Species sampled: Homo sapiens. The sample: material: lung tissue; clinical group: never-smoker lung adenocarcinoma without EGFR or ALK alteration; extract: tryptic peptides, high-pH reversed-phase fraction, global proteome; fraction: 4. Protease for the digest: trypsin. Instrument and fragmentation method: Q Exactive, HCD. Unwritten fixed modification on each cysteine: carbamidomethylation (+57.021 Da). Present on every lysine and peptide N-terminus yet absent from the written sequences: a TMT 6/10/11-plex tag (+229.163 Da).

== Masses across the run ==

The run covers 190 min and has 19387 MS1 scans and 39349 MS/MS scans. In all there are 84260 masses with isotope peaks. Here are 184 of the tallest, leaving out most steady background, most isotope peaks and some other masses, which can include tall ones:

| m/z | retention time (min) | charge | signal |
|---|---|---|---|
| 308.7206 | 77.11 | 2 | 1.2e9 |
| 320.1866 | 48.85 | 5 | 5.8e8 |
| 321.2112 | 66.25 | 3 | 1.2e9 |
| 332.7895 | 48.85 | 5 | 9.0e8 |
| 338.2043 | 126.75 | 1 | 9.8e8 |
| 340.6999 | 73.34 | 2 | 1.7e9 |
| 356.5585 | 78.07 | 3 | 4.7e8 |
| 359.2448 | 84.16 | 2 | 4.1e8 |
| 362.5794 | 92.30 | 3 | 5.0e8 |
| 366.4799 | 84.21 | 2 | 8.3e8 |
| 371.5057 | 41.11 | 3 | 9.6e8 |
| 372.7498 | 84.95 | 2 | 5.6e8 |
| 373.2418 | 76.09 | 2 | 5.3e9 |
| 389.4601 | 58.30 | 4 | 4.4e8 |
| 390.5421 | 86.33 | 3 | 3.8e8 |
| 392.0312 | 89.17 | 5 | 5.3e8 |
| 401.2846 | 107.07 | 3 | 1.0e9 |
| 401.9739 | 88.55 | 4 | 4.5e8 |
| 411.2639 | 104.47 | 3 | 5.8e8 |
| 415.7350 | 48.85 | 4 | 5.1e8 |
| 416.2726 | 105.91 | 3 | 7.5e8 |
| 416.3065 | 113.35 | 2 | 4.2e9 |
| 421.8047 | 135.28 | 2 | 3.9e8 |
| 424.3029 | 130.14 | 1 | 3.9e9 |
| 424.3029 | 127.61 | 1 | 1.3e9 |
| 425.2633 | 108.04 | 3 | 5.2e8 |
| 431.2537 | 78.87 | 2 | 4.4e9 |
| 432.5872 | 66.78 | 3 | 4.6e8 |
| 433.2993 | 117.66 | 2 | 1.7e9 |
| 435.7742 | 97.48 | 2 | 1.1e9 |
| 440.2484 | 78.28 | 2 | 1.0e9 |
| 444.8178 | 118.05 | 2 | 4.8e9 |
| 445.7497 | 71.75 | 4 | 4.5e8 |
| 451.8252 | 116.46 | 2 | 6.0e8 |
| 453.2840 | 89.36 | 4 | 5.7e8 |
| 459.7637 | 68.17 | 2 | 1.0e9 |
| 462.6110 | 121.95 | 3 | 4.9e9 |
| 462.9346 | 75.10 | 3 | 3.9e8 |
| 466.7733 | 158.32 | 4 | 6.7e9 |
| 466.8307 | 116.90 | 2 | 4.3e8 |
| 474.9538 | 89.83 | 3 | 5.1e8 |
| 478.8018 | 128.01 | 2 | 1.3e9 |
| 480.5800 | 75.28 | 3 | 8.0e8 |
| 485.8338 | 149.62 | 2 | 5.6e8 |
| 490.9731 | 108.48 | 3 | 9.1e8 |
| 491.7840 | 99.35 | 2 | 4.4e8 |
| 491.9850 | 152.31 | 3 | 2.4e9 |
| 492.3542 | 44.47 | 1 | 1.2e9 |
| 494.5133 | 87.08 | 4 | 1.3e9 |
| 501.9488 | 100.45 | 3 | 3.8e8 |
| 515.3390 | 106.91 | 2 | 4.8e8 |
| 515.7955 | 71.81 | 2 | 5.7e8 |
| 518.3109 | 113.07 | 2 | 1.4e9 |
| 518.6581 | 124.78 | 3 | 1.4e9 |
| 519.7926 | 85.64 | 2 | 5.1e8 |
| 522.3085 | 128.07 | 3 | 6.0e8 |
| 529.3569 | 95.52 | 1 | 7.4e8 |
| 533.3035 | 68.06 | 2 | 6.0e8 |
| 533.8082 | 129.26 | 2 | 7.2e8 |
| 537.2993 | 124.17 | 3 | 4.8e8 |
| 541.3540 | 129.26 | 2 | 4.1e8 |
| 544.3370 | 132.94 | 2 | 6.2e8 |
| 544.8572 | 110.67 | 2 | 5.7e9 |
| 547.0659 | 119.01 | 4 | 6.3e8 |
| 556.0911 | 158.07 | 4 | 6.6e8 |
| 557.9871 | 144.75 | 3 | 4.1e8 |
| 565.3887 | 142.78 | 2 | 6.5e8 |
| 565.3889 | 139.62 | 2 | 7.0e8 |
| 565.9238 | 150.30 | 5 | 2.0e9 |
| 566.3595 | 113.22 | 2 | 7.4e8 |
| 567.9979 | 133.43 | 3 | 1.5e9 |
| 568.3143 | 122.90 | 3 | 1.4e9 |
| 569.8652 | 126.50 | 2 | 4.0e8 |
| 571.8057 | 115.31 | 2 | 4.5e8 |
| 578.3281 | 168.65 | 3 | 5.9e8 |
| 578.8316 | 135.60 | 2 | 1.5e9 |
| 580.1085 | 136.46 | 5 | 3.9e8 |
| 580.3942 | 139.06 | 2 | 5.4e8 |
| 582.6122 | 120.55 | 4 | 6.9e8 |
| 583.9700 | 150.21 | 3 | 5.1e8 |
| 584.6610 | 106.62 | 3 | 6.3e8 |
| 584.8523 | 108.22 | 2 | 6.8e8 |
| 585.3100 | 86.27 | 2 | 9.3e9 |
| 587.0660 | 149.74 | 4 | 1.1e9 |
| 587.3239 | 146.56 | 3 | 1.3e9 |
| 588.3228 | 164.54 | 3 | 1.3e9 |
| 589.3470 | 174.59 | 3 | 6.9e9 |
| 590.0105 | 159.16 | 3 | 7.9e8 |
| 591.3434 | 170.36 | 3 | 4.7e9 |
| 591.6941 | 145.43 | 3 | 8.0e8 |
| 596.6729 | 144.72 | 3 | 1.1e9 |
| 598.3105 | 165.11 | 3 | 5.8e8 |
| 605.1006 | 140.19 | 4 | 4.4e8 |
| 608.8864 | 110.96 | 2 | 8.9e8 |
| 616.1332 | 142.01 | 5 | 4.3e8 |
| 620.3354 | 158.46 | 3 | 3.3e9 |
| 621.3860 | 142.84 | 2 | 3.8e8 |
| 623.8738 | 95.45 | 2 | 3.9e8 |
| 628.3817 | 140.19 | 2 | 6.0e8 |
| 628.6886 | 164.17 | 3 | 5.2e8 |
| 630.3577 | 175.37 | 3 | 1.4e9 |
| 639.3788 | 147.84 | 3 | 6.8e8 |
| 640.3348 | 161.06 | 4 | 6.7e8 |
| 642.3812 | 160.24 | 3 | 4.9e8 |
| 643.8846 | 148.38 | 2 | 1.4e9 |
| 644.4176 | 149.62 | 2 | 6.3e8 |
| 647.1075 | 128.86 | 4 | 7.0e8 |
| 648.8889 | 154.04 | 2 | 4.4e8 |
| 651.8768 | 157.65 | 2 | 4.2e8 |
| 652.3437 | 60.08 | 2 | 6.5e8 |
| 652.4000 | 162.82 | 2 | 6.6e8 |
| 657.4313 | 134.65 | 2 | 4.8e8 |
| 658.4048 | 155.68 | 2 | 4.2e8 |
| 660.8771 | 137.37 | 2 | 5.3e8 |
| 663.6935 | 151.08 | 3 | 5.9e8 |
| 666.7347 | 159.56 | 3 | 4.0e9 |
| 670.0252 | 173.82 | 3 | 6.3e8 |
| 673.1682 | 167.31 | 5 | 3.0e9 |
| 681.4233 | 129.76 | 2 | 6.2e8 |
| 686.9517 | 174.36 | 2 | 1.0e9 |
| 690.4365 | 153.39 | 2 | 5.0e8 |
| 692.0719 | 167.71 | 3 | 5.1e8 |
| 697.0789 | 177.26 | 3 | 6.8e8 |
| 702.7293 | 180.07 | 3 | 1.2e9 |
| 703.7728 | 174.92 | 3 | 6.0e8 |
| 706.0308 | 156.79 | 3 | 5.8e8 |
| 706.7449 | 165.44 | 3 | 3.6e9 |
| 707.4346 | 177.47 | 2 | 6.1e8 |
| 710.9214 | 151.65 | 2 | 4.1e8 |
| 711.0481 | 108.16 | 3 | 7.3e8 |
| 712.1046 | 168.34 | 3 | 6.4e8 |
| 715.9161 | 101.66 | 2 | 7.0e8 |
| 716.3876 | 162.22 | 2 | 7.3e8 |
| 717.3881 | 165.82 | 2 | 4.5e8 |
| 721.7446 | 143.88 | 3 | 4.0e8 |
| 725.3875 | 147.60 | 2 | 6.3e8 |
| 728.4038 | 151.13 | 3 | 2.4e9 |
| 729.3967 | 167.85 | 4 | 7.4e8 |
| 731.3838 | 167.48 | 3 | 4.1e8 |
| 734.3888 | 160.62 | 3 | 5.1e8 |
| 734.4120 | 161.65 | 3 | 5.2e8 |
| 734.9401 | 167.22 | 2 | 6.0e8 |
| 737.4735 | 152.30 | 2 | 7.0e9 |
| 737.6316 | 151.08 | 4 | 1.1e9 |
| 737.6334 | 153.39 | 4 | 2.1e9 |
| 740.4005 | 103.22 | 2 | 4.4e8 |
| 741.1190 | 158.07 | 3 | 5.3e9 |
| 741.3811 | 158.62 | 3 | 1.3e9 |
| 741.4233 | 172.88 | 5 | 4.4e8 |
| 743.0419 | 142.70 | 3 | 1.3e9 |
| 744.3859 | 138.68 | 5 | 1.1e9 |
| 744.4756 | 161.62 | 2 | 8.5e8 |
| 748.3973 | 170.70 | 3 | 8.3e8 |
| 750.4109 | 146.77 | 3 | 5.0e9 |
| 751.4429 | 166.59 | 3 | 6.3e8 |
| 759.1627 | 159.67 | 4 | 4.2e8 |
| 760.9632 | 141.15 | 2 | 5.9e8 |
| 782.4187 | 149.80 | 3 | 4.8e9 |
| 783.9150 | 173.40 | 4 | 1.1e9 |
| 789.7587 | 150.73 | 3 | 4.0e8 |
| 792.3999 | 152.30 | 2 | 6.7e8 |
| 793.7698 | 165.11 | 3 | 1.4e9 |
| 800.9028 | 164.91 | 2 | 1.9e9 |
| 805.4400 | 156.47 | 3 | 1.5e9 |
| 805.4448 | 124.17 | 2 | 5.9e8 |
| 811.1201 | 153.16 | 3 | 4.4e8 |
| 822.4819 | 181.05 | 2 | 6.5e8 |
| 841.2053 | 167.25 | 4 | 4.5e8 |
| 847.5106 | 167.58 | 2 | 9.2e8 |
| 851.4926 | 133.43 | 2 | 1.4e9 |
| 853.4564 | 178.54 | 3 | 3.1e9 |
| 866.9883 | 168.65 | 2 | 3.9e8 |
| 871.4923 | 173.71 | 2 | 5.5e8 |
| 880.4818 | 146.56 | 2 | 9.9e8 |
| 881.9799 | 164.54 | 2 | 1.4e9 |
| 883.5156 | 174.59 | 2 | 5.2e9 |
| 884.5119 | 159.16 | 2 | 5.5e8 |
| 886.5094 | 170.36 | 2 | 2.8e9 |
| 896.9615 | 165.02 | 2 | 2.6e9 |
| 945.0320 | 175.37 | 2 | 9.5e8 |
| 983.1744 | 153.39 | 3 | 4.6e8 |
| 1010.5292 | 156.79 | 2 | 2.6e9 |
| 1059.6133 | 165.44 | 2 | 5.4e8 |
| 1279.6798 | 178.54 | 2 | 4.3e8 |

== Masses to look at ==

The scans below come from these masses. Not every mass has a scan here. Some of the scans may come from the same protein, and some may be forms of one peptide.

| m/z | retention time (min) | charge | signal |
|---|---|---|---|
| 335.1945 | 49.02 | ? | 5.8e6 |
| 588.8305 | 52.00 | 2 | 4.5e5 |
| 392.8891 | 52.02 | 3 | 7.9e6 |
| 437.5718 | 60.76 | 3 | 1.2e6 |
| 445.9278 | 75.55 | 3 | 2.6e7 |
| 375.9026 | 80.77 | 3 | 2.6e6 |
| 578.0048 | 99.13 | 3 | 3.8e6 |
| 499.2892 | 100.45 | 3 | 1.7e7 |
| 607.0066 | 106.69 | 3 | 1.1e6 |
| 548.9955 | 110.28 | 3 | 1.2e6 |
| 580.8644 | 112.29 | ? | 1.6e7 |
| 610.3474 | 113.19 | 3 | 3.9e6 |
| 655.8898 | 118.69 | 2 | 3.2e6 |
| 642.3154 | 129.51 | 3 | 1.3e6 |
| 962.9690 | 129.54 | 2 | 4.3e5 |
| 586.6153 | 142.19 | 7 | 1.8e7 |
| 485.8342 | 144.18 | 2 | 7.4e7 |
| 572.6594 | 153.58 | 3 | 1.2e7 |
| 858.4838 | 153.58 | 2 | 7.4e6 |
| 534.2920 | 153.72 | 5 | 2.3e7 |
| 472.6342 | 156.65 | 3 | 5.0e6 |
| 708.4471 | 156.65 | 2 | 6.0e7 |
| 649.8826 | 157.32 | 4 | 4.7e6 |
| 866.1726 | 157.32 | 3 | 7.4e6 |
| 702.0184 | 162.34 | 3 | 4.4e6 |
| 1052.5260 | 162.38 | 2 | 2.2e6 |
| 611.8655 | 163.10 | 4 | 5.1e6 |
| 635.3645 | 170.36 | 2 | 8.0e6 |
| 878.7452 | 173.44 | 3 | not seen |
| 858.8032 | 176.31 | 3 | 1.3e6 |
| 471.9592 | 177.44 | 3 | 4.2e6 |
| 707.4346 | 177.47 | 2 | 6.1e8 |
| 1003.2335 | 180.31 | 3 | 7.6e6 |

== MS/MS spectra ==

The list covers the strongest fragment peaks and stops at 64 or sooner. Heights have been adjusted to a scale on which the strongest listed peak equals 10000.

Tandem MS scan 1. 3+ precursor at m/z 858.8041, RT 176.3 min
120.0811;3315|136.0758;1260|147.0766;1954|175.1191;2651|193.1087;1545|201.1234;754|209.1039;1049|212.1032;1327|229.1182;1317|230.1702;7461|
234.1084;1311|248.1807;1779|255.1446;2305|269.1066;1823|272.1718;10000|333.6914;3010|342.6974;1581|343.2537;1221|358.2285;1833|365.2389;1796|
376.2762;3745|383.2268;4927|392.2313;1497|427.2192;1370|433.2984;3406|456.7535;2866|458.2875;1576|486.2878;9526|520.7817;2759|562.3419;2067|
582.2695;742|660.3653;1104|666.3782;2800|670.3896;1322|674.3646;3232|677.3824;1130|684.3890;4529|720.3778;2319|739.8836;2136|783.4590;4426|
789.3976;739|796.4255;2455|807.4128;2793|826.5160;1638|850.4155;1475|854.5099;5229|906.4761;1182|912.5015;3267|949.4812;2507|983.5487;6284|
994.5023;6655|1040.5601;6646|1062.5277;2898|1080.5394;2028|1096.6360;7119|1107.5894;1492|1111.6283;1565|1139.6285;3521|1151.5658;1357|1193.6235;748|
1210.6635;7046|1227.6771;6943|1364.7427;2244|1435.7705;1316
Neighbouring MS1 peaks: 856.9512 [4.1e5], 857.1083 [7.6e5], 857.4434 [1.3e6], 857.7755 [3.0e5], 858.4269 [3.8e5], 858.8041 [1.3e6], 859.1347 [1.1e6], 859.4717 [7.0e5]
Fragment annotation: y1 (175.12), y2 (272.17), y6 (670.39), y8 (854.51), y10 (1096.64), y11 (1227.68), y12 (1364.74), y13 (1435.77), b2 (358.23), b3 (486.29), b5 (684.39), b6 (783.46), b7 (912.50), b9 (1040.56), b10 (1139.63), b11 (1210.66), b12++ (674.36), b13++ (739.88), b14++ (796.43), y2-NH3 (255.14), b5-H2O (666.38), a3 (458.29), a10 (1111.63), internal TV (201.12), internal AH (209.10), internal VE (229.12), internal HM (269.11), internal PTVE (427.22), whole tag (230.17)
Possible sequences: {"GAQPTVEAGVAHMIEALGVLEPR": "confident, 99%"}
From: DENN domain-containing protein 4B (DENND4B, O75064)

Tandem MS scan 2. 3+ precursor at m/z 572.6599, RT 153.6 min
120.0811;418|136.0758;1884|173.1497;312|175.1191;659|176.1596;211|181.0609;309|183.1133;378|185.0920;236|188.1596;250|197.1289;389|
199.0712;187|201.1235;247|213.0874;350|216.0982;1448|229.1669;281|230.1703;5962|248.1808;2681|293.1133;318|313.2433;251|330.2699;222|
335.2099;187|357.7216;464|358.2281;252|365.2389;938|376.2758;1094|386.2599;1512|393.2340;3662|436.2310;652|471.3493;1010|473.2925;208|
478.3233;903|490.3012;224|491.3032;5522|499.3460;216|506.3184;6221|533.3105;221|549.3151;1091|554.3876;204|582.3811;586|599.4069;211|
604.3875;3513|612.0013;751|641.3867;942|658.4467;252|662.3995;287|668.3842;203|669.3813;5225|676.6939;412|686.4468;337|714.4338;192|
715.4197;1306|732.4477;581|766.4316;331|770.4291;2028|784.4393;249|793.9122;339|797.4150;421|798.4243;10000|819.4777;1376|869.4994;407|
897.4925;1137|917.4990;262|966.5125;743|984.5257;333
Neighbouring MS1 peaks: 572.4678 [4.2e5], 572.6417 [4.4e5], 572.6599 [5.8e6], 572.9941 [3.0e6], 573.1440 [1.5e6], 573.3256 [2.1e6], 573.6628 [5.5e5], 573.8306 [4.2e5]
Fragment annotation: y2 (491.30), y3 (604.39), y4 (732.45), y5 (819.48), b1 (393.23), b2 (506.32), b3 (669.38), b4 (798.42), b5 (897.49), b6 (984.53), y2-H2O (473.29), y4-H2O (714.43), y4-NH3 (715.42), y4-H2O++ (357.72), b6-H2O (966.51), a1 (365.24), a2 (478.32), a3 (641.39), a4 (770.43), a5 (869.50), internal SQ (216.10), internal YE (293.11), internal LK (471.35), internal QLK (599.41), immonium Y (136.08), whole tag (230.17)
Possible sequences: {"YLYEVSQLKD": "confident, 99%"}
From: Cytosolic non-specific dipeptidase (CNDP2, Q96KP4)

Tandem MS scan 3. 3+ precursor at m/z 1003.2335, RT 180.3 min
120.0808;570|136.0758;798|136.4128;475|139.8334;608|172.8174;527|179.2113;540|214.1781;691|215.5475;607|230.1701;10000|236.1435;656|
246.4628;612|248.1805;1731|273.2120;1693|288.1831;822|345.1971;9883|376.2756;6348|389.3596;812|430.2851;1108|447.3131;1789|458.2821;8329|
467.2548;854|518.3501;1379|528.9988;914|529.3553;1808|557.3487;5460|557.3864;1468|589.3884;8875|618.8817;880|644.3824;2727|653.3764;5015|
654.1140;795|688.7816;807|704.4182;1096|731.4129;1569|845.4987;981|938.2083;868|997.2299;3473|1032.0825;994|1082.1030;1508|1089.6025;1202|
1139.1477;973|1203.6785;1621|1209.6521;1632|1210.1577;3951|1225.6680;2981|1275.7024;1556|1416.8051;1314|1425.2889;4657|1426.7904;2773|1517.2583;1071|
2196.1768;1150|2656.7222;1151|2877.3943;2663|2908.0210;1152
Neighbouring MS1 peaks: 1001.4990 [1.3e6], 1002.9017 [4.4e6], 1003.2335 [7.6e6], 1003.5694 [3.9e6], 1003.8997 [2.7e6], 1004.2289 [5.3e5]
Fragment annotation: y1 (376.28), y2 (447.31), y3 (518.35), y4 (589.39), y5 (704.42), y11++ (653.38), y20++ (1082.10), y23++ (1225.67), b1 (345.20), b2 (458.28), b3 (557.35), b4 (644.38), b5 (731.41), b9 (1089.60), b12 (1416.81), b22++ (1209.65), a2 (430.29), a3 (529.36), prec-NH3+++ (997.23), immonium F (120.08), whole tag (230.17), b22++ 13C (1210.16)
Possible sequences: {"DLVSSLTSGLLTIGDRFGGALDAAAK via the M+1 peak": "confident, 99%"}
From: ATP-citrate synthase (ACLY, P53396)

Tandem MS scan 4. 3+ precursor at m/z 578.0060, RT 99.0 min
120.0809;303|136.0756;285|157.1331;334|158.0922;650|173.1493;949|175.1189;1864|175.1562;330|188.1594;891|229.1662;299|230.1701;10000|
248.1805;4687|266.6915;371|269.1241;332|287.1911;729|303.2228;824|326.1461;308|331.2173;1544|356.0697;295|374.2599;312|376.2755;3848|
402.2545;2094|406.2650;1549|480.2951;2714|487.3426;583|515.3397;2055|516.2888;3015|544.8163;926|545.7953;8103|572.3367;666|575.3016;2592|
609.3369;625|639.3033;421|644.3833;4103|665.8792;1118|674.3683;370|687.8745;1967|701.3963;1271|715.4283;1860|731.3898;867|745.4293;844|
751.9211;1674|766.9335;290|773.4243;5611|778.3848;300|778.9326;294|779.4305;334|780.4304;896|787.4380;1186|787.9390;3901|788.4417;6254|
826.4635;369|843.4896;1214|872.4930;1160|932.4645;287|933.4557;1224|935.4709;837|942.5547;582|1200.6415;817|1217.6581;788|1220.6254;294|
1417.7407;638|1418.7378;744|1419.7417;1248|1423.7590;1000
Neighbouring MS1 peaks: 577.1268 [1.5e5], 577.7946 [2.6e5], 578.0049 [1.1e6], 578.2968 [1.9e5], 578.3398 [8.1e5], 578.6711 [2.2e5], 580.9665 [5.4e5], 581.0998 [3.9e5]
Fragment annotation: y1 (376.28), y2++ (266.69), y6++ (480.30), y7++ (544.82), y8 (1217.66), y8++ (609.34), y9++ (665.88), y10++ (701.40), b1 (331.22), b2 (402.25), b3 (515.34), b4 (644.38), b5 (773.42), b6 (872.49), y4-NH3 (715.43), y5-NH3 (843.49), y6-NH3 (942.55), a1 (303.22), a2 (374.26), a3 (487.34), a5 (745.43), whole tag (230.17)
Possible sequences: {"TAIEEVQAERK": "confident, 99%"}
From: Prolyl 3-hydroxylase 1 (P3H1, Q32P28)

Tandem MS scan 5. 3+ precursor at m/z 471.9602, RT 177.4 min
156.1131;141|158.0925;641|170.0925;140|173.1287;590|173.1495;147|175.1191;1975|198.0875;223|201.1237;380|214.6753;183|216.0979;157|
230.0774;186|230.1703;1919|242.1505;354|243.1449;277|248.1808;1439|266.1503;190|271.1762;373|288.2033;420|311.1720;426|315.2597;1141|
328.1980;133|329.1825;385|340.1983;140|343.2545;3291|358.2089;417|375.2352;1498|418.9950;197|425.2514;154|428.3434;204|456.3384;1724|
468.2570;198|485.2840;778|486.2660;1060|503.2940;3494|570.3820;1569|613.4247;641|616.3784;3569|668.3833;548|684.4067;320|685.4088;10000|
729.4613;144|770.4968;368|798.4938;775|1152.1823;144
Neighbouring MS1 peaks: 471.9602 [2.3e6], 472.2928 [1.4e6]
Fragment annotation: y1 (175.12), y2 (288.20), y3 (375.24), y4 (503.29), y5 (616.38), y6 (729.46), b1 (343.25), b2 (456.34), b3 (570.38), b4 (685.41), b5 (798.49), y1-NH3 (158.09), y2-NH3 (271.18), y3-NH3 (358.21), y4-H2O (485.28), y4-NH3 (486.27), y4-H2O++ (243.14), b4-NH3 (668.38), a1 (315.26), a2 (428.34), a5 (770.50), internal SL-CO (173.13), internal QS-H2O (198.09), internal SL (201.12), internal QS (216.10), internal ND (230.08), internal LQ (242.15), internal LQS-H2O (311.17), internal LQS (329.18), whole tag (230.17)
Possible sequences: {"IINDLLQSLR": "confident, 99%"}
From: Far upstream element-binding protein 2 (KHSRP, Q92945)

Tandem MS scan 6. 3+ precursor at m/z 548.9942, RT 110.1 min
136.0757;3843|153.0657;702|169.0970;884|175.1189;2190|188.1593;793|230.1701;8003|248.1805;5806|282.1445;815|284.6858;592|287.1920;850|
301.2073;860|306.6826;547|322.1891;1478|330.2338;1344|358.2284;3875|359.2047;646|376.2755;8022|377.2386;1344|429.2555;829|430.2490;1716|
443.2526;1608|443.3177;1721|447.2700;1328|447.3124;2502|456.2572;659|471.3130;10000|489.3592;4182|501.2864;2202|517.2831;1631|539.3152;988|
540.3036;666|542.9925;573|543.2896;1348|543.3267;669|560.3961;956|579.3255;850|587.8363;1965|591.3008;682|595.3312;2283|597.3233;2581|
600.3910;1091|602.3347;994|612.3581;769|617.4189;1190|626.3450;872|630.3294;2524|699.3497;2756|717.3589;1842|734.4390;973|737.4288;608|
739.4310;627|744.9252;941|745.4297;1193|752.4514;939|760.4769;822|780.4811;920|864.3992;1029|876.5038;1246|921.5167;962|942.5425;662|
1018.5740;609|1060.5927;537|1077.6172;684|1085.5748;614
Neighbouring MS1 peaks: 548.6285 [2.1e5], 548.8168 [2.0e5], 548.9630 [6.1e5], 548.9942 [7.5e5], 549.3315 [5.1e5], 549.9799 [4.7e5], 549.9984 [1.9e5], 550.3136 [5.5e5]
Fragment annotation: y1 (175.12), y3 (359.20), y5 (612.36), y5++ (306.68), y8++ (447.27), y10 (1077.62), y10++ (539.32), y11++ (587.84), b1 (287.19), b2 (358.23), b3 (471.31), b6 (752.45), y5-NH3 (595.33), y8-NH3 (876.50), y10-NH3 (1060.59), y11-NH3++ (579.33), b6-H2O (734.44), a2 (330.23), a3 (443.32), prec-H2O+++ (542.99), prec-NH3+++ (543.33), internal PPS (282.14), whole tag (230.17)
Possible sequences: {"GALPPSPALPRPSR": "confident, 99%"}
From: Synaptopodin (SYNPO, Q8N3V7)

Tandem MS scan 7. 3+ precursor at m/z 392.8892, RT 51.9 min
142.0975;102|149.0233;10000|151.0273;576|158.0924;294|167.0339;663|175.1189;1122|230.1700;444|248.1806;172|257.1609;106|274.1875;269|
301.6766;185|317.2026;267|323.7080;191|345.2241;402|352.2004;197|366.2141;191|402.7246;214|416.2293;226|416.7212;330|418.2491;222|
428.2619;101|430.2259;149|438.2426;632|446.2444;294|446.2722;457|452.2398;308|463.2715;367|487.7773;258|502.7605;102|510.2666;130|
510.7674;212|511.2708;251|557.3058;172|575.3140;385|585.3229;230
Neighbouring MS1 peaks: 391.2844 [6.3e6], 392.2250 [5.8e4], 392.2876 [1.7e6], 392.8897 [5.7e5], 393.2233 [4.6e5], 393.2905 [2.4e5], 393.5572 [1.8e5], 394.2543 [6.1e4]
Fragment annotation: y1 (175.12), y2 (274.19), y3 (345.22), y4 (446.27), y5 (575.31), y6++ (366.21), b1 (317.20), b2 (446.24), b3++ (301.68), b5++ (416.72), b6++ (452.24), y1-NH3 (158.09), y2-NH3 (257.16), y4-H2O (428.26), y5-H2O (557.31), b3-NH3 (585.32), a2 (418.25), whole tag (230.17)
Possible sequences: {"SERETAVR": "confident, 99%"}
From: Prolyl 3-hydroxylase 1 (P3H1, Q32P28)

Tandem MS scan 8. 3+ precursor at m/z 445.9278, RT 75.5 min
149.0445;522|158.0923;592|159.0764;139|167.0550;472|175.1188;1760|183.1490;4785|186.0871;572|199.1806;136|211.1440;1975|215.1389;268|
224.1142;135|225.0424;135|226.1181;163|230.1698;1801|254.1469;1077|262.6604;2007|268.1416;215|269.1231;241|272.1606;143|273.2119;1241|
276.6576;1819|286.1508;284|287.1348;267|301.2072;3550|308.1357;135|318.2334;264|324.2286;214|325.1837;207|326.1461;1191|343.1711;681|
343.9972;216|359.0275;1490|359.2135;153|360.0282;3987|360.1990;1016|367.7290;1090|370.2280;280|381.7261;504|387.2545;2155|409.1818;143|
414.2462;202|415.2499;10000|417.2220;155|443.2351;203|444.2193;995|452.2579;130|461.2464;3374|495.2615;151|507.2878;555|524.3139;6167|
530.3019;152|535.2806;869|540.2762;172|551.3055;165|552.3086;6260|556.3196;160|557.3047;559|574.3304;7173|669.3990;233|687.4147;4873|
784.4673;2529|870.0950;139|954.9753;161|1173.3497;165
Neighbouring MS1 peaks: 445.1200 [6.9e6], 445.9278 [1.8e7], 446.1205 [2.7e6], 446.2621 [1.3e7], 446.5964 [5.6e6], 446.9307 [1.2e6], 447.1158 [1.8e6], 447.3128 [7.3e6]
Fragment annotation: y1 (175.12), y3 (360.20), y4 (461.25), y5 (574.33), y6 (687.41), y7 (784.47), b1 (301.21), b2 (415.25), b3 (552.31), b3++ (276.66), b4++ (325.18), b5++ (381.73), y1-NH3 (158.09), y2-NH3 (286.15), y3-NH3 (343.17), y4-H2O (443.24), y4-NH3 (444.22), y5-H2O (556.32), y5-NH3 (557.30), y6-H2O (669.40), y8-H2O++ (452.26), b3-NH3 (535.28), b3-NH3++ (268.14), a1 (273.21), a2 (387.25), a3 (524.31), internal TG (159.08), internal PL-CO (183.15), internal GQ (186.09), internal PL (211.14), internal LT (215.14), internal TGQ-H2O (269.12), internal LTG (272.16), internal TGQ (287.13), internal PLL (324.23), whole tag (230.17)
Possible sequences: {"ANHPLLTGQR": "confident, 99%"}
From: V-type proton ATPase catalytic subunit A (ATP6V1A, P38606)

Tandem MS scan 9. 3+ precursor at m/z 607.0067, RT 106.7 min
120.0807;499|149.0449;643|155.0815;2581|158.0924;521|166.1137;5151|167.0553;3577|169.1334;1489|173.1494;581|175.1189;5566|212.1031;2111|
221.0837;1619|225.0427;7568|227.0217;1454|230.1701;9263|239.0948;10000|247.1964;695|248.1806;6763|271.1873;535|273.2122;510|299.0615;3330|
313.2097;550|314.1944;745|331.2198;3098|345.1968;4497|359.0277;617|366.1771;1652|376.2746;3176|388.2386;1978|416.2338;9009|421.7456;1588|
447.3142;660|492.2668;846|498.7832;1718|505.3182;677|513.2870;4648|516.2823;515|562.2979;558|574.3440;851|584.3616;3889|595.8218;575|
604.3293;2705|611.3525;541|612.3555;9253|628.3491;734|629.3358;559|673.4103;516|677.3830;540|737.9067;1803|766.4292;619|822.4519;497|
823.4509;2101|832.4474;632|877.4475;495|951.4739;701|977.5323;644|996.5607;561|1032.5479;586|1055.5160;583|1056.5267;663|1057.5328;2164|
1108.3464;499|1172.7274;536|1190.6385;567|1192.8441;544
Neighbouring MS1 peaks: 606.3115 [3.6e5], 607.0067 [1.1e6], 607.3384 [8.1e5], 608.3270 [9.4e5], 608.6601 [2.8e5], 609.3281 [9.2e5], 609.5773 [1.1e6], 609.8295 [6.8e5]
Fragment annotation: y1 (175.12), y2 (331.22), y2++ (166.11), y7++ (421.75), y9 (996.56), y9++ (498.78), y12++ (604.33), y15++ (737.91), b1 (345.20), b2 (416.23), b3 (513.29), b4 (612.36), b6 (766.43), b7 (823.45), b9 (977.53), y1-NH3 (158.09), y2-H2O (313.21), y2-NH3 (314.19), y5-H2O (628.35), y5-NH3 (629.34), y12-NH3++ (595.82), a2 (388.24), a4 (584.36), internal PG (155.08), internal PGG (212.10), internal PGGPG (366.18), whole tag (230.17)
Possible sequences: {"DAPVPGGPGPVLSDRR": "confident, 99%"}
From: DENN domain-containing protein 4B (DENND4B, O75064)

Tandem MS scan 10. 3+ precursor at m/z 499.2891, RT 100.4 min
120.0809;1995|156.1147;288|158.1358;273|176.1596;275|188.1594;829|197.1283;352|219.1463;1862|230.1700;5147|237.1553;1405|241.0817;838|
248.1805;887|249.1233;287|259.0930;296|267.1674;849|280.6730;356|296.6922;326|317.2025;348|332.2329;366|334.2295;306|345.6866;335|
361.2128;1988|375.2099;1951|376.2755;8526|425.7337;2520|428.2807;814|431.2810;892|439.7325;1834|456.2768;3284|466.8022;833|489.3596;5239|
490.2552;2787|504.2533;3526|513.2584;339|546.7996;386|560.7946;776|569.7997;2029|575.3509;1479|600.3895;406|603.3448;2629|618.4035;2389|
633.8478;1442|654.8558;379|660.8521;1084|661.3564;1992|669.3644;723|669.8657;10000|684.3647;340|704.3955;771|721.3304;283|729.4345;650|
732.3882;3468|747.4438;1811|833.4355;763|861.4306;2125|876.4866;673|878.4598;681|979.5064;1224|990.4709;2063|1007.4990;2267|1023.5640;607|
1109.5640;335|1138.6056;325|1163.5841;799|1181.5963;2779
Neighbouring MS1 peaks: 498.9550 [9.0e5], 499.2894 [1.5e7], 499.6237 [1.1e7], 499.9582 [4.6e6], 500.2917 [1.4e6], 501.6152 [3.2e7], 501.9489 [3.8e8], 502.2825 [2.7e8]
Fragment annotation: y1 (376.28), y2 (489.36), y3 (618.40), y4 (747.44), y5 (876.49), y6 (1023.56), b1 (317.20), b2++ (237.16), b4++ (375.21), b5 (878.46), b5++ (439.73), b6 (1007.50), b6++ (504.25), b7++ (560.79), y3-H2O (600.39), y4-H2O (729.43), b2-NH3 (456.28), b3-NH3 (603.34), b4-NH3 (732.39), b5-NH3 (861.43), b6-NH3 (990.47), a6 (979.51), internal EE-H2O (241.08), internal EE (259.09), immonium F (120.08), whole tag (230.17)
Possible sequences: {"SRFEEEIK": "confident, 99%"}
From: EF-hand domain-containing protein D2 (EFHD2, Q96C19)

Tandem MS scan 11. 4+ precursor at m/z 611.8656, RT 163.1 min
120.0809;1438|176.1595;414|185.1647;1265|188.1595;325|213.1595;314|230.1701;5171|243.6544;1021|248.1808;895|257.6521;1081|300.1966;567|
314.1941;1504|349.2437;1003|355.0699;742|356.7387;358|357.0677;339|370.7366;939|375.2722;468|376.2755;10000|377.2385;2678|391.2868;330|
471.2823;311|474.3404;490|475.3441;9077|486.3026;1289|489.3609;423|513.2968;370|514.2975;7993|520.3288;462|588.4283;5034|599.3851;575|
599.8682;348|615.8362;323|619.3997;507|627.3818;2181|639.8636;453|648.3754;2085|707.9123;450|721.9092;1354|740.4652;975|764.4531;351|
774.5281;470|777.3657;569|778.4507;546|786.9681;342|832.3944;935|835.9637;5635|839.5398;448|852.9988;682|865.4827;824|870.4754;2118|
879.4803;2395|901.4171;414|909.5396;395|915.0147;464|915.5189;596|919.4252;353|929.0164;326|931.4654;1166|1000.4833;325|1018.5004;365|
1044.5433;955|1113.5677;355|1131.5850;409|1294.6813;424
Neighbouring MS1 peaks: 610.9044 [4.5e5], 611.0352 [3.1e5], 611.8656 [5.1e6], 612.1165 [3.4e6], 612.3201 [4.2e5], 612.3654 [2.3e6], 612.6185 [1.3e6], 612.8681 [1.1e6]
Fragment annotation: y1 (376.28), y2 (475.34), y3 (588.43), y5 (774.53), y13++ (853.00), y14++ (909.54), b1 (377.24), b2 (514.30), b2++ (257.65), b3 (627.38), b3++ (314.19), b4 (740.47), b4++ (370.74), b5 (839.54), b9++ (648.38), b10++ (721.91), b11++ (778.45), b12++ (835.96), b13++ (879.48), b14++ (929.02), b9-NH3++ (639.86), b13-H2O++ (870.48), a1 (349.24), a2 (486.30), a3 (599.39), internal LV-CO (185.16), internal LV (213.16), immonium F (120.08), whole tag (230.17)
Possible sequences: {"FHILVANRDFIDSVLVK": "confident, 99%"}
From: TOM1-like protein 2 (TOM1L2, Q6ZVM7)

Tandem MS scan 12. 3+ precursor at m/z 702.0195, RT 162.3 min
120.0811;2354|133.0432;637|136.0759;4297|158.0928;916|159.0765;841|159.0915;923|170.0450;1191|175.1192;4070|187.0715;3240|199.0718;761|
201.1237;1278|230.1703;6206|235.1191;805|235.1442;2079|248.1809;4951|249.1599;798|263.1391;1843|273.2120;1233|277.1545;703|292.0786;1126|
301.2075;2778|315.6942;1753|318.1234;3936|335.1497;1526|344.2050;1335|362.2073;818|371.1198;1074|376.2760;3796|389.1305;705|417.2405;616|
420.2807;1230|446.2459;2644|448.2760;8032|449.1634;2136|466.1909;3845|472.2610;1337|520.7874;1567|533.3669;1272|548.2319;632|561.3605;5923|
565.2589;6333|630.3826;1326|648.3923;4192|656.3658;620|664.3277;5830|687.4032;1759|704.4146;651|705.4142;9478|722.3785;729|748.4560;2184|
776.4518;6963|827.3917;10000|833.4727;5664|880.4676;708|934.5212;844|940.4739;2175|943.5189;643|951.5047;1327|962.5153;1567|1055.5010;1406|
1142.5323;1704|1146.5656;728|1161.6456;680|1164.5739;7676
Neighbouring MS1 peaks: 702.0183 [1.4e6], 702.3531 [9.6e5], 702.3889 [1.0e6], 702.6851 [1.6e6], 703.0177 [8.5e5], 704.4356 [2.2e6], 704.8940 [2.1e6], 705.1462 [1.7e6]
Fragment annotation: y1 (175.12), y2 (335.15), y3 (466.19), y4 (565.26), y5 (664.33), y6 (827.39), y7 (940.47), y8 (1055.50), y9 (1142.53), b1 (301.21), b2 (448.28), b3 (561.36), b4 (648.39), b5 (705.41), b6 (776.45), b7 (833.47), b8 (962.52), b10 (1164.57), y1-NH3 (158.09), y2-NH3 (318.12), y3-NH3 (449.16), y4-NH3 (548.23), b4-H2O (630.38), b5-H2O (687.40), b10-H2O (1146.57), a1 (273.21), a2 (420.28), a3 (533.37), a6 (748.46), a8 (934.52), internal GE-CO (159.08), internal GE (187.07), internal IS (201.12), internal YV-CO (235.14), internal IY-CO (249.16), internal YV (263.14), internal IY (277.15), internal MC (292.08), internal YVV (362.21), internal GESD (389.13), immonium F (120.08), immonium C(cam) (133.04), immonium Y (136.08), whole tag (230.17)
Possible sequences: {"AFISGAGESDIYVVMCR": "confident, 99%"}
From: Isobutyryl-CoA dehydrogenase, mitochondrial (ACAD8, Q9UKU7)

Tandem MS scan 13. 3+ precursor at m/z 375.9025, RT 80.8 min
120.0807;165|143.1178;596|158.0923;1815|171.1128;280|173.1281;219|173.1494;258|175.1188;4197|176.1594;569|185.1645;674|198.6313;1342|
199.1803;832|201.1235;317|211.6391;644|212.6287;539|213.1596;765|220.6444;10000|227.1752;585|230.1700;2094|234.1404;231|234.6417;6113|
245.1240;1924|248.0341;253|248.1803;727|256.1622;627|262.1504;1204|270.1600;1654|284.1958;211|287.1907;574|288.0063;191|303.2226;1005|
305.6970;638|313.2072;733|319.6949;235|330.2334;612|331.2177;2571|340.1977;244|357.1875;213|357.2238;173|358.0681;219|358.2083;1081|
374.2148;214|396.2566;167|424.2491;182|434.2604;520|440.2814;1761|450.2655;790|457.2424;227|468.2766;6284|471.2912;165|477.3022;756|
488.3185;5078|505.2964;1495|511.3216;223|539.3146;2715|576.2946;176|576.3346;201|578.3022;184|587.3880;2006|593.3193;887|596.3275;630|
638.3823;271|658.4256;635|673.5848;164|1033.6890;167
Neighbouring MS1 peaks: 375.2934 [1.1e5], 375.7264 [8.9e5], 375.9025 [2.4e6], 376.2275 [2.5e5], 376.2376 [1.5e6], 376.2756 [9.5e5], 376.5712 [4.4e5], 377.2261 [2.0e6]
Fragment annotation: y1 (175.12), y2 (262.15), y4 (488.32), y5 (587.39), y6 (658.43), b1 (331.22), b2 (468.28), b2++ (234.64), b3 (539.31), b3++ (270.16), b4 (638.38), b4++ (319.69), y1-NH3 (158.09), y2-NH3 (245.12), y3-H2O (357.22), y3-NH3 (358.21), y4-NH3 (471.29), b2-H2O (450.27), a1 (303.22), a2 (440.28), a3 (511.32), internal AV-CO (143.12), internal AV (171.11), internal LS-CO (173.13), internal VI-CO (185.16), internal IL-CO (199.18), internal LS (201.12), internal VI (213.16), internal IL (227.18), internal AVI (284.20), whole tag (230.17)
Possible sequences: {"THAVILSR": "confident, 99%"}
From: Secernin-2 (SCRN2, Q96FV2)

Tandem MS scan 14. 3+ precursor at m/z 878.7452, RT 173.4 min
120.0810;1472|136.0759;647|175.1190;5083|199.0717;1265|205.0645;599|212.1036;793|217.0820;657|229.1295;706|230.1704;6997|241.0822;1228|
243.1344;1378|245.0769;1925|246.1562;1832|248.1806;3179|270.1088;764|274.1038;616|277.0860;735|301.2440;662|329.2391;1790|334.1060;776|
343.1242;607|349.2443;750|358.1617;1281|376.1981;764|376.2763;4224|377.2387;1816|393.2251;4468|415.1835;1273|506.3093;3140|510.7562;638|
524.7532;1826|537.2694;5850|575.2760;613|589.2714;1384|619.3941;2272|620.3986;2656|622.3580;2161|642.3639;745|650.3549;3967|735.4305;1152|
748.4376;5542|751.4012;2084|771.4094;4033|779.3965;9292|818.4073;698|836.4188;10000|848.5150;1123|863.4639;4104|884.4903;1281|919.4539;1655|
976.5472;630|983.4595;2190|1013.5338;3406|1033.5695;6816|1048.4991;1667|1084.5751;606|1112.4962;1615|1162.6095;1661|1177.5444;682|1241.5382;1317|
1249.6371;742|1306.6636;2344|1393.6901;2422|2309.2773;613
Fragment annotation: y1 (175.12), y2 (246.16), y3 (393.23), y4 (506.31), y5 (619.39), y6 (748.44), y7 (863.46), y8 (976.55), y9 (1033.57), y10 (1162.61), y11 (1249.64), y12 (1306.66), y13 (1393.69), b1 (377.24), b2 (537.27), b3 (650.35), b4 (779.40), b5 (836.42), b6 (983.46), b7 (1112.50), b8 (1241.54), y2-NH3 (229.13), y3-NH3 (376.20), b5-H2O (818.41), b6-CH4SO (919.45), b7-CH4SO (1048.50), b8-CH4SO (1177.54), a1 (349.24), a3 (622.36), a4 (751.40), internal ES-H2O (199.07), internal GM[+15.9949] (205.06), internal ES (217.08), internal LE (243.13), internal DE (245.08), internal ESG (274.10), internal M[+15.9949]E (277.09), internal EGM[+15.9949] (334.11), internal LDE (358.16), internal EGLD (415.18), immonium F (120.08), whole tag (230.17)
Possible sequences: {"FCLEGM[+15.9949]EESGSEGLDELIFAR": "confident, 99%"}
From: Cytosolic non-specific dipeptidase (CNDP2, Q96KP4)

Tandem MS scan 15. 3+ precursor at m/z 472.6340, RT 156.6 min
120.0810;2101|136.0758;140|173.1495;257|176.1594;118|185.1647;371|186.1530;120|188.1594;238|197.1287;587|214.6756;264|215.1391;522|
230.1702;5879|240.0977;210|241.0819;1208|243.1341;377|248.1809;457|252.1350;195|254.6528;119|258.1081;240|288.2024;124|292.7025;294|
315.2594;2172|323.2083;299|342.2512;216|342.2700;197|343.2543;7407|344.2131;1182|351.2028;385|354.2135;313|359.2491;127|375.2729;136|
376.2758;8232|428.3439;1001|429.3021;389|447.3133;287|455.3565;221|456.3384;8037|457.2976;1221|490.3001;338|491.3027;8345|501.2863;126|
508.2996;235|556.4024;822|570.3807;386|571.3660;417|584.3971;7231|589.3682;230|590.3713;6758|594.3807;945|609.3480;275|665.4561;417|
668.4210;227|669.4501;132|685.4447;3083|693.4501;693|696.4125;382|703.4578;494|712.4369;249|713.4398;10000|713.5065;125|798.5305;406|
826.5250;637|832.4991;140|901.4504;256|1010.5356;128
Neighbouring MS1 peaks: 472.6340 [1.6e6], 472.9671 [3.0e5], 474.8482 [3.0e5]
Fragment annotation: y1 (376.28), y2 (491.30), y3 (590.37), y4 (703.46), y5 (832.50), b1 (343.25), b2 (456.34), b3 (584.40), b4 (713.44), b5 (826.53), y1-NH3 (359.25), y4-H2O (685.44), b4-NH3 (696.41), a1 (315.26), a2 (428.34), a3 (556.40), a5 (798.53), internal EI-CO (215.14), internal QE-H2O (240.10), internal EI (243.13), internal QE (258.11), whole tag (230.17)
Possible sequences: {"LIQEIVDK": "confident, 99%"}
From: Fragile X messenger ribonucleoprotein 1 (FMR1, Q06787)

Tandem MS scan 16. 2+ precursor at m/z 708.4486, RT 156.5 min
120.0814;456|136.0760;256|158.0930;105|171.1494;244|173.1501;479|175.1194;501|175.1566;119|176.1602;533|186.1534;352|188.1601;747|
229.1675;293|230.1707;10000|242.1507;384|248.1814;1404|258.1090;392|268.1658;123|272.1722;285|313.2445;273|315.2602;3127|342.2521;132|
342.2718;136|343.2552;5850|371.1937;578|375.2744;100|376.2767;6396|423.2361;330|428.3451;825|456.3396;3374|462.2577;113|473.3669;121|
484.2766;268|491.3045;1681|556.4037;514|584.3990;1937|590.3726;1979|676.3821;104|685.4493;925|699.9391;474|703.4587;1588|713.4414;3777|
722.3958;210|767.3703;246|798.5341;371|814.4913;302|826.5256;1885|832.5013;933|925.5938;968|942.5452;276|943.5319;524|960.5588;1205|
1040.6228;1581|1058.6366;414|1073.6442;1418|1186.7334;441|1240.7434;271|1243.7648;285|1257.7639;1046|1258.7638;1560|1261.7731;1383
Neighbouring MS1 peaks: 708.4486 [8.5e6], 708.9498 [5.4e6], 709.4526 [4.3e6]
The same neutral mass as scan 15, in a different charge state and at about the same time. The peaks in common include that scan's b3, b4, b5, y1, y2, y3, y4 and y5.
Fragment annotation: y1 (376.28), y2 (491.30), y3 (590.37), y4 (703.46), y5 (832.50), y6 (960.56), y7 (1073.64), b1 (343.26), b2 (456.34), b3 (584.40), b4 (713.44), b5 (826.53), b6 (925.59), b7 (1040.62), y4-H2O (685.45), y5-H2O (814.49), y6-H2O (942.55), y6-NH3 (943.53), a1 (315.26), a2 (428.35), a3 (556.40), a5 (798.53), prec-NH3++ (699.94), internal IQ (242.15), internal QE (258.11), internal IQE (371.19), internal IQEI (484.28), whole tag (230.17)
Possible sequences: {"LIQEIVDK": "confident, 99%"}
From: Fragile X messenger ribonucleoprotein 1 (FMR1, Q06787)

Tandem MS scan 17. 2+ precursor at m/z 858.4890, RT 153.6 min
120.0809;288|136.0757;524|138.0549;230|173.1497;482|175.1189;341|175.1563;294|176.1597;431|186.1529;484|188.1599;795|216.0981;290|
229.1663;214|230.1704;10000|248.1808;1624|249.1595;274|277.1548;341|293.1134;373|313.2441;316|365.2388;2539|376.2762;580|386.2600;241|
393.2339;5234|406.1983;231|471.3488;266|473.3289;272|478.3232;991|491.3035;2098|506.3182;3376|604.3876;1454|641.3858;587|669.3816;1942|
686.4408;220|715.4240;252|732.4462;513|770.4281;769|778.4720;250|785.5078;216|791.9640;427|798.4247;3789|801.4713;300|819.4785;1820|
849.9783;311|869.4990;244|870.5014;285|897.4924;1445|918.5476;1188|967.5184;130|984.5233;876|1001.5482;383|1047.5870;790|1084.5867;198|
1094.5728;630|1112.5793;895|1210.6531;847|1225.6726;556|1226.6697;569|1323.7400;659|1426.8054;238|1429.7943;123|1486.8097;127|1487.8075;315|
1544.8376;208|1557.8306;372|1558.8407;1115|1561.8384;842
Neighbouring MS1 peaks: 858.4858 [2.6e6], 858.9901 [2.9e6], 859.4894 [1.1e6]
The same neutral mass as scan 2, at another charge and at about the same time. Recurring here: that scan's b3, b4, b5, b6, y2, y3, y4 and y5.
Fragment annotation: y2 (491.30), y3 (604.39), y4 (732.45), y5 (819.48), y6 (918.55), y7 (1047.59), y8 (1210.65), y9 (1323.74), b1 (393.23), b2 (506.32), b3 (669.38), b4 (798.42), b5 (897.49), b6 (984.52), b7 (1112.58), b8 (1225.67), b9++ (791.96), y4-NH3 (715.42), y5-H2O (801.47), b7-H2O (1094.57), a1 (365.24), a2 (478.32), a3 (641.39), a4 (770.43), a5 (869.50), a7 (1084.59), prec-NH3++ (849.98), internal SQ (216.10), internal LY-CO (249.16), internal LY (277.15), internal YE (293.11), internal LYE (406.20), internal LK (471.35), internal SQLK (686.44), immonium Y (136.08), whole tag (230.17), b8 13C (1226.67)
Possible sequences: {"YLYEVSQLKD": "probable, 90%"}
From: Cytosolic non-specific dipeptidase (CNDP2, Q96KP4)

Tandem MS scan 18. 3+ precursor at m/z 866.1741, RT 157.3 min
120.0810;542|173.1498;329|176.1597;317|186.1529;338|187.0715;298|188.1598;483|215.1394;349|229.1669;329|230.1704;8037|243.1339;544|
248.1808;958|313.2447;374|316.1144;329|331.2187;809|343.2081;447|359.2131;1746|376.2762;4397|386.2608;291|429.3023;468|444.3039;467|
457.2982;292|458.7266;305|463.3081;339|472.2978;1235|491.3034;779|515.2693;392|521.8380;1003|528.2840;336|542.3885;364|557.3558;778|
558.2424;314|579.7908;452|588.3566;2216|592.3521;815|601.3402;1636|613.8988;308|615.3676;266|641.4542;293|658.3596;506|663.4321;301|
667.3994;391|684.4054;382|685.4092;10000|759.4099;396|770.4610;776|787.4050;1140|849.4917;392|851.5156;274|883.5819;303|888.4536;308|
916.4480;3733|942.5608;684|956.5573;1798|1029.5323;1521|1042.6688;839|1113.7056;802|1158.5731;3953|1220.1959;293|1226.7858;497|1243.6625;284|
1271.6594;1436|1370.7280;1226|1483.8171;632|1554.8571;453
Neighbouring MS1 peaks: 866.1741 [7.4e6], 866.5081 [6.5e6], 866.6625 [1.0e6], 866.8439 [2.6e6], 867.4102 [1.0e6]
Fragment annotation: y1 (376.28), y2 (491.30), y3 (588.36), y4 (685.41), y4++ (343.21), y5 (1042.67), y5++ (521.84), y6 (1113.71), y6++ (557.36), y7 (1226.79), y7++ (613.90), y8++ (663.43), b1 (359.21), b2 (472.30), b3 (601.34), b4 (658.36), b5 (787.41), b6 (916.45), b7 (1029.53), b8 (1158.57), b9 (1271.66), b10 (1370.73), b11 (1483.82), b12 (1554.86), b13++ (956.56), y4-H2O (667.40), a1 (331.22), a2 (444.30), a5 (759.41), a6 (888.45), a9 (1243.66), internal EG (187.07), internal IE-CO (215.14), internal IE (243.13), internal EGE (316.11), internal AK (429.30), internal LAK (542.39), internal VLAK (641.45), whole tag (230.17)
Possible sequences: {"EIEGEEIEIVLAKPPDK": "confident, 99%"}
From: Heterogeneous nuclear ribonucleoprotein R (HNRNPR, O43390)

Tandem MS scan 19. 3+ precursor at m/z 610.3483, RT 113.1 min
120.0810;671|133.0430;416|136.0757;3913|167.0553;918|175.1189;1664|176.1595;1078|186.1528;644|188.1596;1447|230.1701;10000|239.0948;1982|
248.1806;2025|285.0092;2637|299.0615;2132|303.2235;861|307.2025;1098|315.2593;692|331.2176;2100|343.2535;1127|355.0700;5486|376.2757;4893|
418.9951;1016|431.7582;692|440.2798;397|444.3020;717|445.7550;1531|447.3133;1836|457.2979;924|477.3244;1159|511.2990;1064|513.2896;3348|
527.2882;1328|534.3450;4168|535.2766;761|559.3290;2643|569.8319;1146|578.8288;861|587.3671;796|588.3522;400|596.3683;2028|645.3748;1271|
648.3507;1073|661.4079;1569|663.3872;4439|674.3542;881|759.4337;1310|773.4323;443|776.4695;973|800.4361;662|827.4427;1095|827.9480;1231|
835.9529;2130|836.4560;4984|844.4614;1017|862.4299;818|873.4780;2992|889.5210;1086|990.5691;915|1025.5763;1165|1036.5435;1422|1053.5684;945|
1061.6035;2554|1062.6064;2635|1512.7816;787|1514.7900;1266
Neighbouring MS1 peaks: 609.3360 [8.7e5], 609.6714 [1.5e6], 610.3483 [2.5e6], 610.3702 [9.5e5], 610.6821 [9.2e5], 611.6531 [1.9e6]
Fragment annotation: y1 (376.28), y2 (477.32), y3 (534.35), y4 (663.39), b1 (343.25), b2 (457.30), b3++ (307.20), b5++ (445.76), b6 (1053.57), b6++ (527.29), b8++ (648.35), y4-H2O (645.37), b3-NH3 (596.37), b4-NH3 (759.43), b5-NH3 (873.48), b6-NH3 (1036.54), a1 (315.26), a6 (1025.58), immonium Y (136.08), whole tag (230.17)
Possible sequences: {"LNRYNYIEGTK": "probable, 90%", "LNRNYYIEGTK": "unlikely, 10%"}
From: Cytosolic non-specific dipeptidase (CNDP2, Q96KP4)

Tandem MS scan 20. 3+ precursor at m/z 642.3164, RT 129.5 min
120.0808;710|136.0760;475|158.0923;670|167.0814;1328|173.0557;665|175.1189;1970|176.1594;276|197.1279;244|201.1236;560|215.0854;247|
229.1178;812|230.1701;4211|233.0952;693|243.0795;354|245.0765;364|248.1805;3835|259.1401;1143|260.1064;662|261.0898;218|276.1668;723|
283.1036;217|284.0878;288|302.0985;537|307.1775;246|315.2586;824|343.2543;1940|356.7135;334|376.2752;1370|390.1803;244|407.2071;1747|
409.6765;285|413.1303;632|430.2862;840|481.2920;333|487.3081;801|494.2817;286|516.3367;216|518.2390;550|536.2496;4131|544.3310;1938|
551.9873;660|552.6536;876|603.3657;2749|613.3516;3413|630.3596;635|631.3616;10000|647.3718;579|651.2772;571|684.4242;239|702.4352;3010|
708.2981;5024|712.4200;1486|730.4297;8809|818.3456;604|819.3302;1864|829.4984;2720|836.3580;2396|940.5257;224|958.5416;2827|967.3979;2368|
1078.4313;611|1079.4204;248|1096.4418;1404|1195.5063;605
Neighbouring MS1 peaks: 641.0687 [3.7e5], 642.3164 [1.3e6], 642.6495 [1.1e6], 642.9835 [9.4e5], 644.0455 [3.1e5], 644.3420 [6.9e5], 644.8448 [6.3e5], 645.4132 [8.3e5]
Fragment annotation: y1 (175.12), y2 (276.17), y3 (407.21), y4 (536.25), y5 (651.28), y6 (708.30), y7 (836.36), y8 (967.40), y9 (1096.44), y10 (1195.51), b1 (343.25), b2 (430.29), b3 (487.31), b4 (544.33), b5 (631.36), b6 (730.43), b7 (829.50), b8 (958.54), y1-NH3 (158.09), y2-NH3 (259.14), y3-NH3 (390.18), y4-H2O (518.24), y7-H2O (818.35), y7-NH3 (819.33), y7-H2O++ (409.68), y9-H2O (1078.43), y9-NH3 (1079.42), b5-H2O (613.35), b6-H2O (712.42), b8-H2O (940.53), a1 (315.26), a4 (516.34), a5 (603.37), a6 (702.44), internal GD (173.06), internal VE-CO (201.12), internal MT-H2O (215.09), internal VE (229.12), internal MT (233.10), internal EM-H2O (243.08), internal DE (245.08), internal MQ (260.11), internal EM (261.09), internal GDE-H2O (284.09), internal GDE (302.10), whole tag (230.17)
Possible sequences: {"ISGGSVVEMQGDEMTR": "confident, 99%"}
From: Isocitrate dehydrogenase [NADP] cytoplasmic (IDH1, O75874)

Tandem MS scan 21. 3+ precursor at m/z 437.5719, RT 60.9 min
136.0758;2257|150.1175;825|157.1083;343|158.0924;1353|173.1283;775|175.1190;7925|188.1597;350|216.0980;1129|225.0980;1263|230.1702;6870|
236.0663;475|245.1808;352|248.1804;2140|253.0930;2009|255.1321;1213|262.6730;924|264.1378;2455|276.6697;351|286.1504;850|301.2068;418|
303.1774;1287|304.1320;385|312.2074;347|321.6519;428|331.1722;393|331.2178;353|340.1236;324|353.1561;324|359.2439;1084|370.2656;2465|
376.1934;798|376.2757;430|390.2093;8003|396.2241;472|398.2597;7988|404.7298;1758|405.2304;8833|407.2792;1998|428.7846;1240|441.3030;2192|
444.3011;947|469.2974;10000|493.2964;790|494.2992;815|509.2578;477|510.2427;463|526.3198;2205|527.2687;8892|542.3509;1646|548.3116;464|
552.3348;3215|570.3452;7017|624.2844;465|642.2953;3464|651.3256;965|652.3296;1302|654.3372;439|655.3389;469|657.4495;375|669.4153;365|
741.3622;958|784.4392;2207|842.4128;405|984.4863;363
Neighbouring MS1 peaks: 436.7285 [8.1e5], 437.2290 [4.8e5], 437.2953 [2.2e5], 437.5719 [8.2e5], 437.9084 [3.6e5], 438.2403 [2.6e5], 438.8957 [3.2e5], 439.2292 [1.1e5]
Fragment annotation: y1 (175.12), y2 (303.18), y3 (390.21), y4 (527.27), y4++ (264.14), y5 (642.30), y5++ (321.65), y6 (741.36), y7 (842.41), y9 (984.49), b2 (398.26), b3 (469.30), b4 (570.35), b5 (669.42), b6 (784.44), y1-H2O (157.11), y1-NH3 (158.09), y2-NH3 (286.15), y4-H2O (509.26), y4-NH3 (510.24), y4-H2O++ (255.13), y5-H2O (624.28), b4-H2O (552.33), a2 (370.27), a3 (441.30), a4 (542.35), internal SQ (216.10), internal HS (225.10), internal DH (253.09), internal DHS (340.12), internal HSQ (353.16), whole tag (230.17)
Possible sequences: {"PAATVDHSQR": "confident, 99%"}
From: CCR4-NOT transcription complex subunit 7 (CNOT7, Q9UIV1)

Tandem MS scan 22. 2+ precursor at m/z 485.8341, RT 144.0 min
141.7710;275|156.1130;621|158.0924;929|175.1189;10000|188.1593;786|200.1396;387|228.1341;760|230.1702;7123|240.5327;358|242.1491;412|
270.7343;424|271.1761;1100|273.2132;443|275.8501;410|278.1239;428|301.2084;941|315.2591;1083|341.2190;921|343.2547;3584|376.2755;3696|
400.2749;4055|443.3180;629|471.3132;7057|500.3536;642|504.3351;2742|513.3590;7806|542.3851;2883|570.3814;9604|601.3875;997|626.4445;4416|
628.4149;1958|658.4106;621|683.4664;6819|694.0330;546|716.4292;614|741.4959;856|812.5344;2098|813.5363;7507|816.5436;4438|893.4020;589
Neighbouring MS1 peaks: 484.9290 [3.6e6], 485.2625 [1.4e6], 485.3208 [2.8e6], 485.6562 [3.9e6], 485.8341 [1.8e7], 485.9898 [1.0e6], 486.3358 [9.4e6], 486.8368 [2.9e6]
Fragment annotation: y1 (175.12), y4 (500.35), y6 (628.41), b1 (343.25), b2 (400.27), b3 (471.31), b4 (570.38), b5 (683.47), y1-NH3 (158.09), y2-NH3 (271.18), a1 (315.26), a3 (443.32), a4 (542.39), internal GAV (228.13), internal GAVI (341.22), whole tag (230.17)
Possible sequences: {"LGAVILR": "probable, 95%"}
From: Polycystin-1 (PKD1, P98161)

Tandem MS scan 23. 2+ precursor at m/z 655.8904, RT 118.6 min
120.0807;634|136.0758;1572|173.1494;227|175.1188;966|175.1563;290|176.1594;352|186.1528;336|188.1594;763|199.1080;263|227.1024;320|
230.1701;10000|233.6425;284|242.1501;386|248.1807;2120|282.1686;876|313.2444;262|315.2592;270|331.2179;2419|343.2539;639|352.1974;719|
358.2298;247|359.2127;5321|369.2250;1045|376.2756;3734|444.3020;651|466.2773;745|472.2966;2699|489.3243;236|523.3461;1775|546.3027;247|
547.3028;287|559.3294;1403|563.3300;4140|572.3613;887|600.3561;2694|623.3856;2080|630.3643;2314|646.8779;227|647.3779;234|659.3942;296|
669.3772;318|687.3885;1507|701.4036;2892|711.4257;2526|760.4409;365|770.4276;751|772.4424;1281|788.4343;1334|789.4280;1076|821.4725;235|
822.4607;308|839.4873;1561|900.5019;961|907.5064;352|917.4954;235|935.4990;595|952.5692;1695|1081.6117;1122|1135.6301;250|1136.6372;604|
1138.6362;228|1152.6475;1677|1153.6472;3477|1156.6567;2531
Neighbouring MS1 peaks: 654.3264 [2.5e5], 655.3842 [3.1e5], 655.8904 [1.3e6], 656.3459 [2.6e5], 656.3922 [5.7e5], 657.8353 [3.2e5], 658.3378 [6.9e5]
Fragment annotation: y1 (376.28), y2 (523.35), y4 (711.43), y5 (839.49), y6 (952.57), b1 (359.21), b2 (472.30), b3 (600.36), b4 (687.39), b5 (788.43), b6 (935.50), y5-H2O (821.47), y5-NH3 (822.46), b4-H2O (669.38), b5-H2O (770.43), b6-H2O (917.50), a1 (331.22), a2 (444.30), a3 (572.36), a4 (659.39), a5 (760.44), a6 (907.51), prec-H2O++ (646.88), prec-NH3++ (647.38), immonium F (120.08), whole tag (230.17)
Possible sequences: {"ELQSTFK": "confident, 99%"}
From: EF-hand domain-containing protein D2 (EFHD2, Q96C19)

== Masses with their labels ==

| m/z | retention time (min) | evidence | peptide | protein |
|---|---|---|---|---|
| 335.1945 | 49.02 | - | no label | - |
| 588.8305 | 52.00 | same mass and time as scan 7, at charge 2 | SERETAVR | P3H1 |
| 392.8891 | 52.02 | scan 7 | SERETAVR | P3H1 |
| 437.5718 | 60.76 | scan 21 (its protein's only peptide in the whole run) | PAATVDHSQR | CNOT7 (rests on one peptide) |
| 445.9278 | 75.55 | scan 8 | ANHPLLTGQR | ATP6V1A |
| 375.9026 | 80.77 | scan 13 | THAVILSR | SCRN2 |
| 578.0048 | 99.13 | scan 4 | TAIEEVQAERK | P3H1 |
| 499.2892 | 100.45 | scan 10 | SRFEEEIK | EFHD2 |
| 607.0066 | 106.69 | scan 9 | DAPVPGGPGPVLSDRR | DENND4B |
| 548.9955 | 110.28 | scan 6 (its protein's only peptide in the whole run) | GALPPSPALPRPSR | SYNPO (rests on one peptide) |
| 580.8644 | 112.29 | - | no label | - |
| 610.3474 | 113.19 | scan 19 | LNRYNYIEGTK | CNDP2 |
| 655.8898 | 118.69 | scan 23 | ELQSTFK | EFHD2 |
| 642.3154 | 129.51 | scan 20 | ISGGSVVEMQGDEMTR | IDH1 |
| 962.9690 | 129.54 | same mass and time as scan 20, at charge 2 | ISGGSVVEMQGDEMTR | IDH1 |
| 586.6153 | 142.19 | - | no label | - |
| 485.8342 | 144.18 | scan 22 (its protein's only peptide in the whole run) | LGAVILR | PKD1 (rests on one peptide) |
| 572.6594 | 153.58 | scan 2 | YLYEVSQLKD | CNDP2 |
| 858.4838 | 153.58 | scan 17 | YLYEVSQLKD | CNDP2 |
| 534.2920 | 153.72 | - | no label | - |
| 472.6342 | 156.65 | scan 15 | LIQEIVDK | FMR1 |
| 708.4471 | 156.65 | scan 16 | LIQEIVDK | FMR1 |
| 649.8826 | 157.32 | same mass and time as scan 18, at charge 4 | EIEGEEIEIVLAKPPDK | HNRNPR |
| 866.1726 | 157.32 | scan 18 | EIEGEEIEIVLAKPPDK | HNRNPR |
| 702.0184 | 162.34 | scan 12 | AFISGAGESDIYVVMCR | ACAD8 |
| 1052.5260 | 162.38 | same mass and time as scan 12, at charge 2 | AFISGAGESDIYVVMCR | ACAD8 |
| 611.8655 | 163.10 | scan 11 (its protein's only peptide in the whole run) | FHILVANRDFIDSVLVK | TOM1L2 (rests on one peptide) |
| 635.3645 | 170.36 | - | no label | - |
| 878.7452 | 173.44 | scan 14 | FCLEGM[+15.9949]EESGSEGLDELIFAR | CNDP2 |
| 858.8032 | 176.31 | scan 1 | GAQPTVEAGVAHMIEALGVLEPR | DENND4B |
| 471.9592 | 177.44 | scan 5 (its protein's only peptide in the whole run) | IINDLLQSLR | KHSRP (rests on one peptide) |
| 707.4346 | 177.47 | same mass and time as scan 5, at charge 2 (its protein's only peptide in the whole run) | IINDLLQSLR | KHSRP (rests on one peptide) |
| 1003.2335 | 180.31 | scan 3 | DLVSSLTSGLLTIGDRFGGALDAAAK via the M+1 peak | ACLY |

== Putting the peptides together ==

- Scans 1 and 9: 2 peptides of DENN domain-containing protein 4B (DENND4B, O75064). These scans cover residues 969-991 and 1222-1237 of its 1496 residues.
- Scans 2, 14, 17 and 19: 3 peptides of Cytosolic non-specific dipeptidase (CNDP2, Q96KP4). These scans cover residues 160-180, 451-461 and 466-475 of its 475 residues.
- Scans 4 and 7: 2 peptides of Prolyl 3-hydroxylase 1 (P3H1, Q32P28). These scans cover residues 409-416 and 570-580 of its 736 residues.
- Scans 10 and 23: 2 peptides of EF-hand domain-containing protein D2 (EFHD2, Q96C19). These scans cover residues 205-212 and 234-240 of its 240 residues.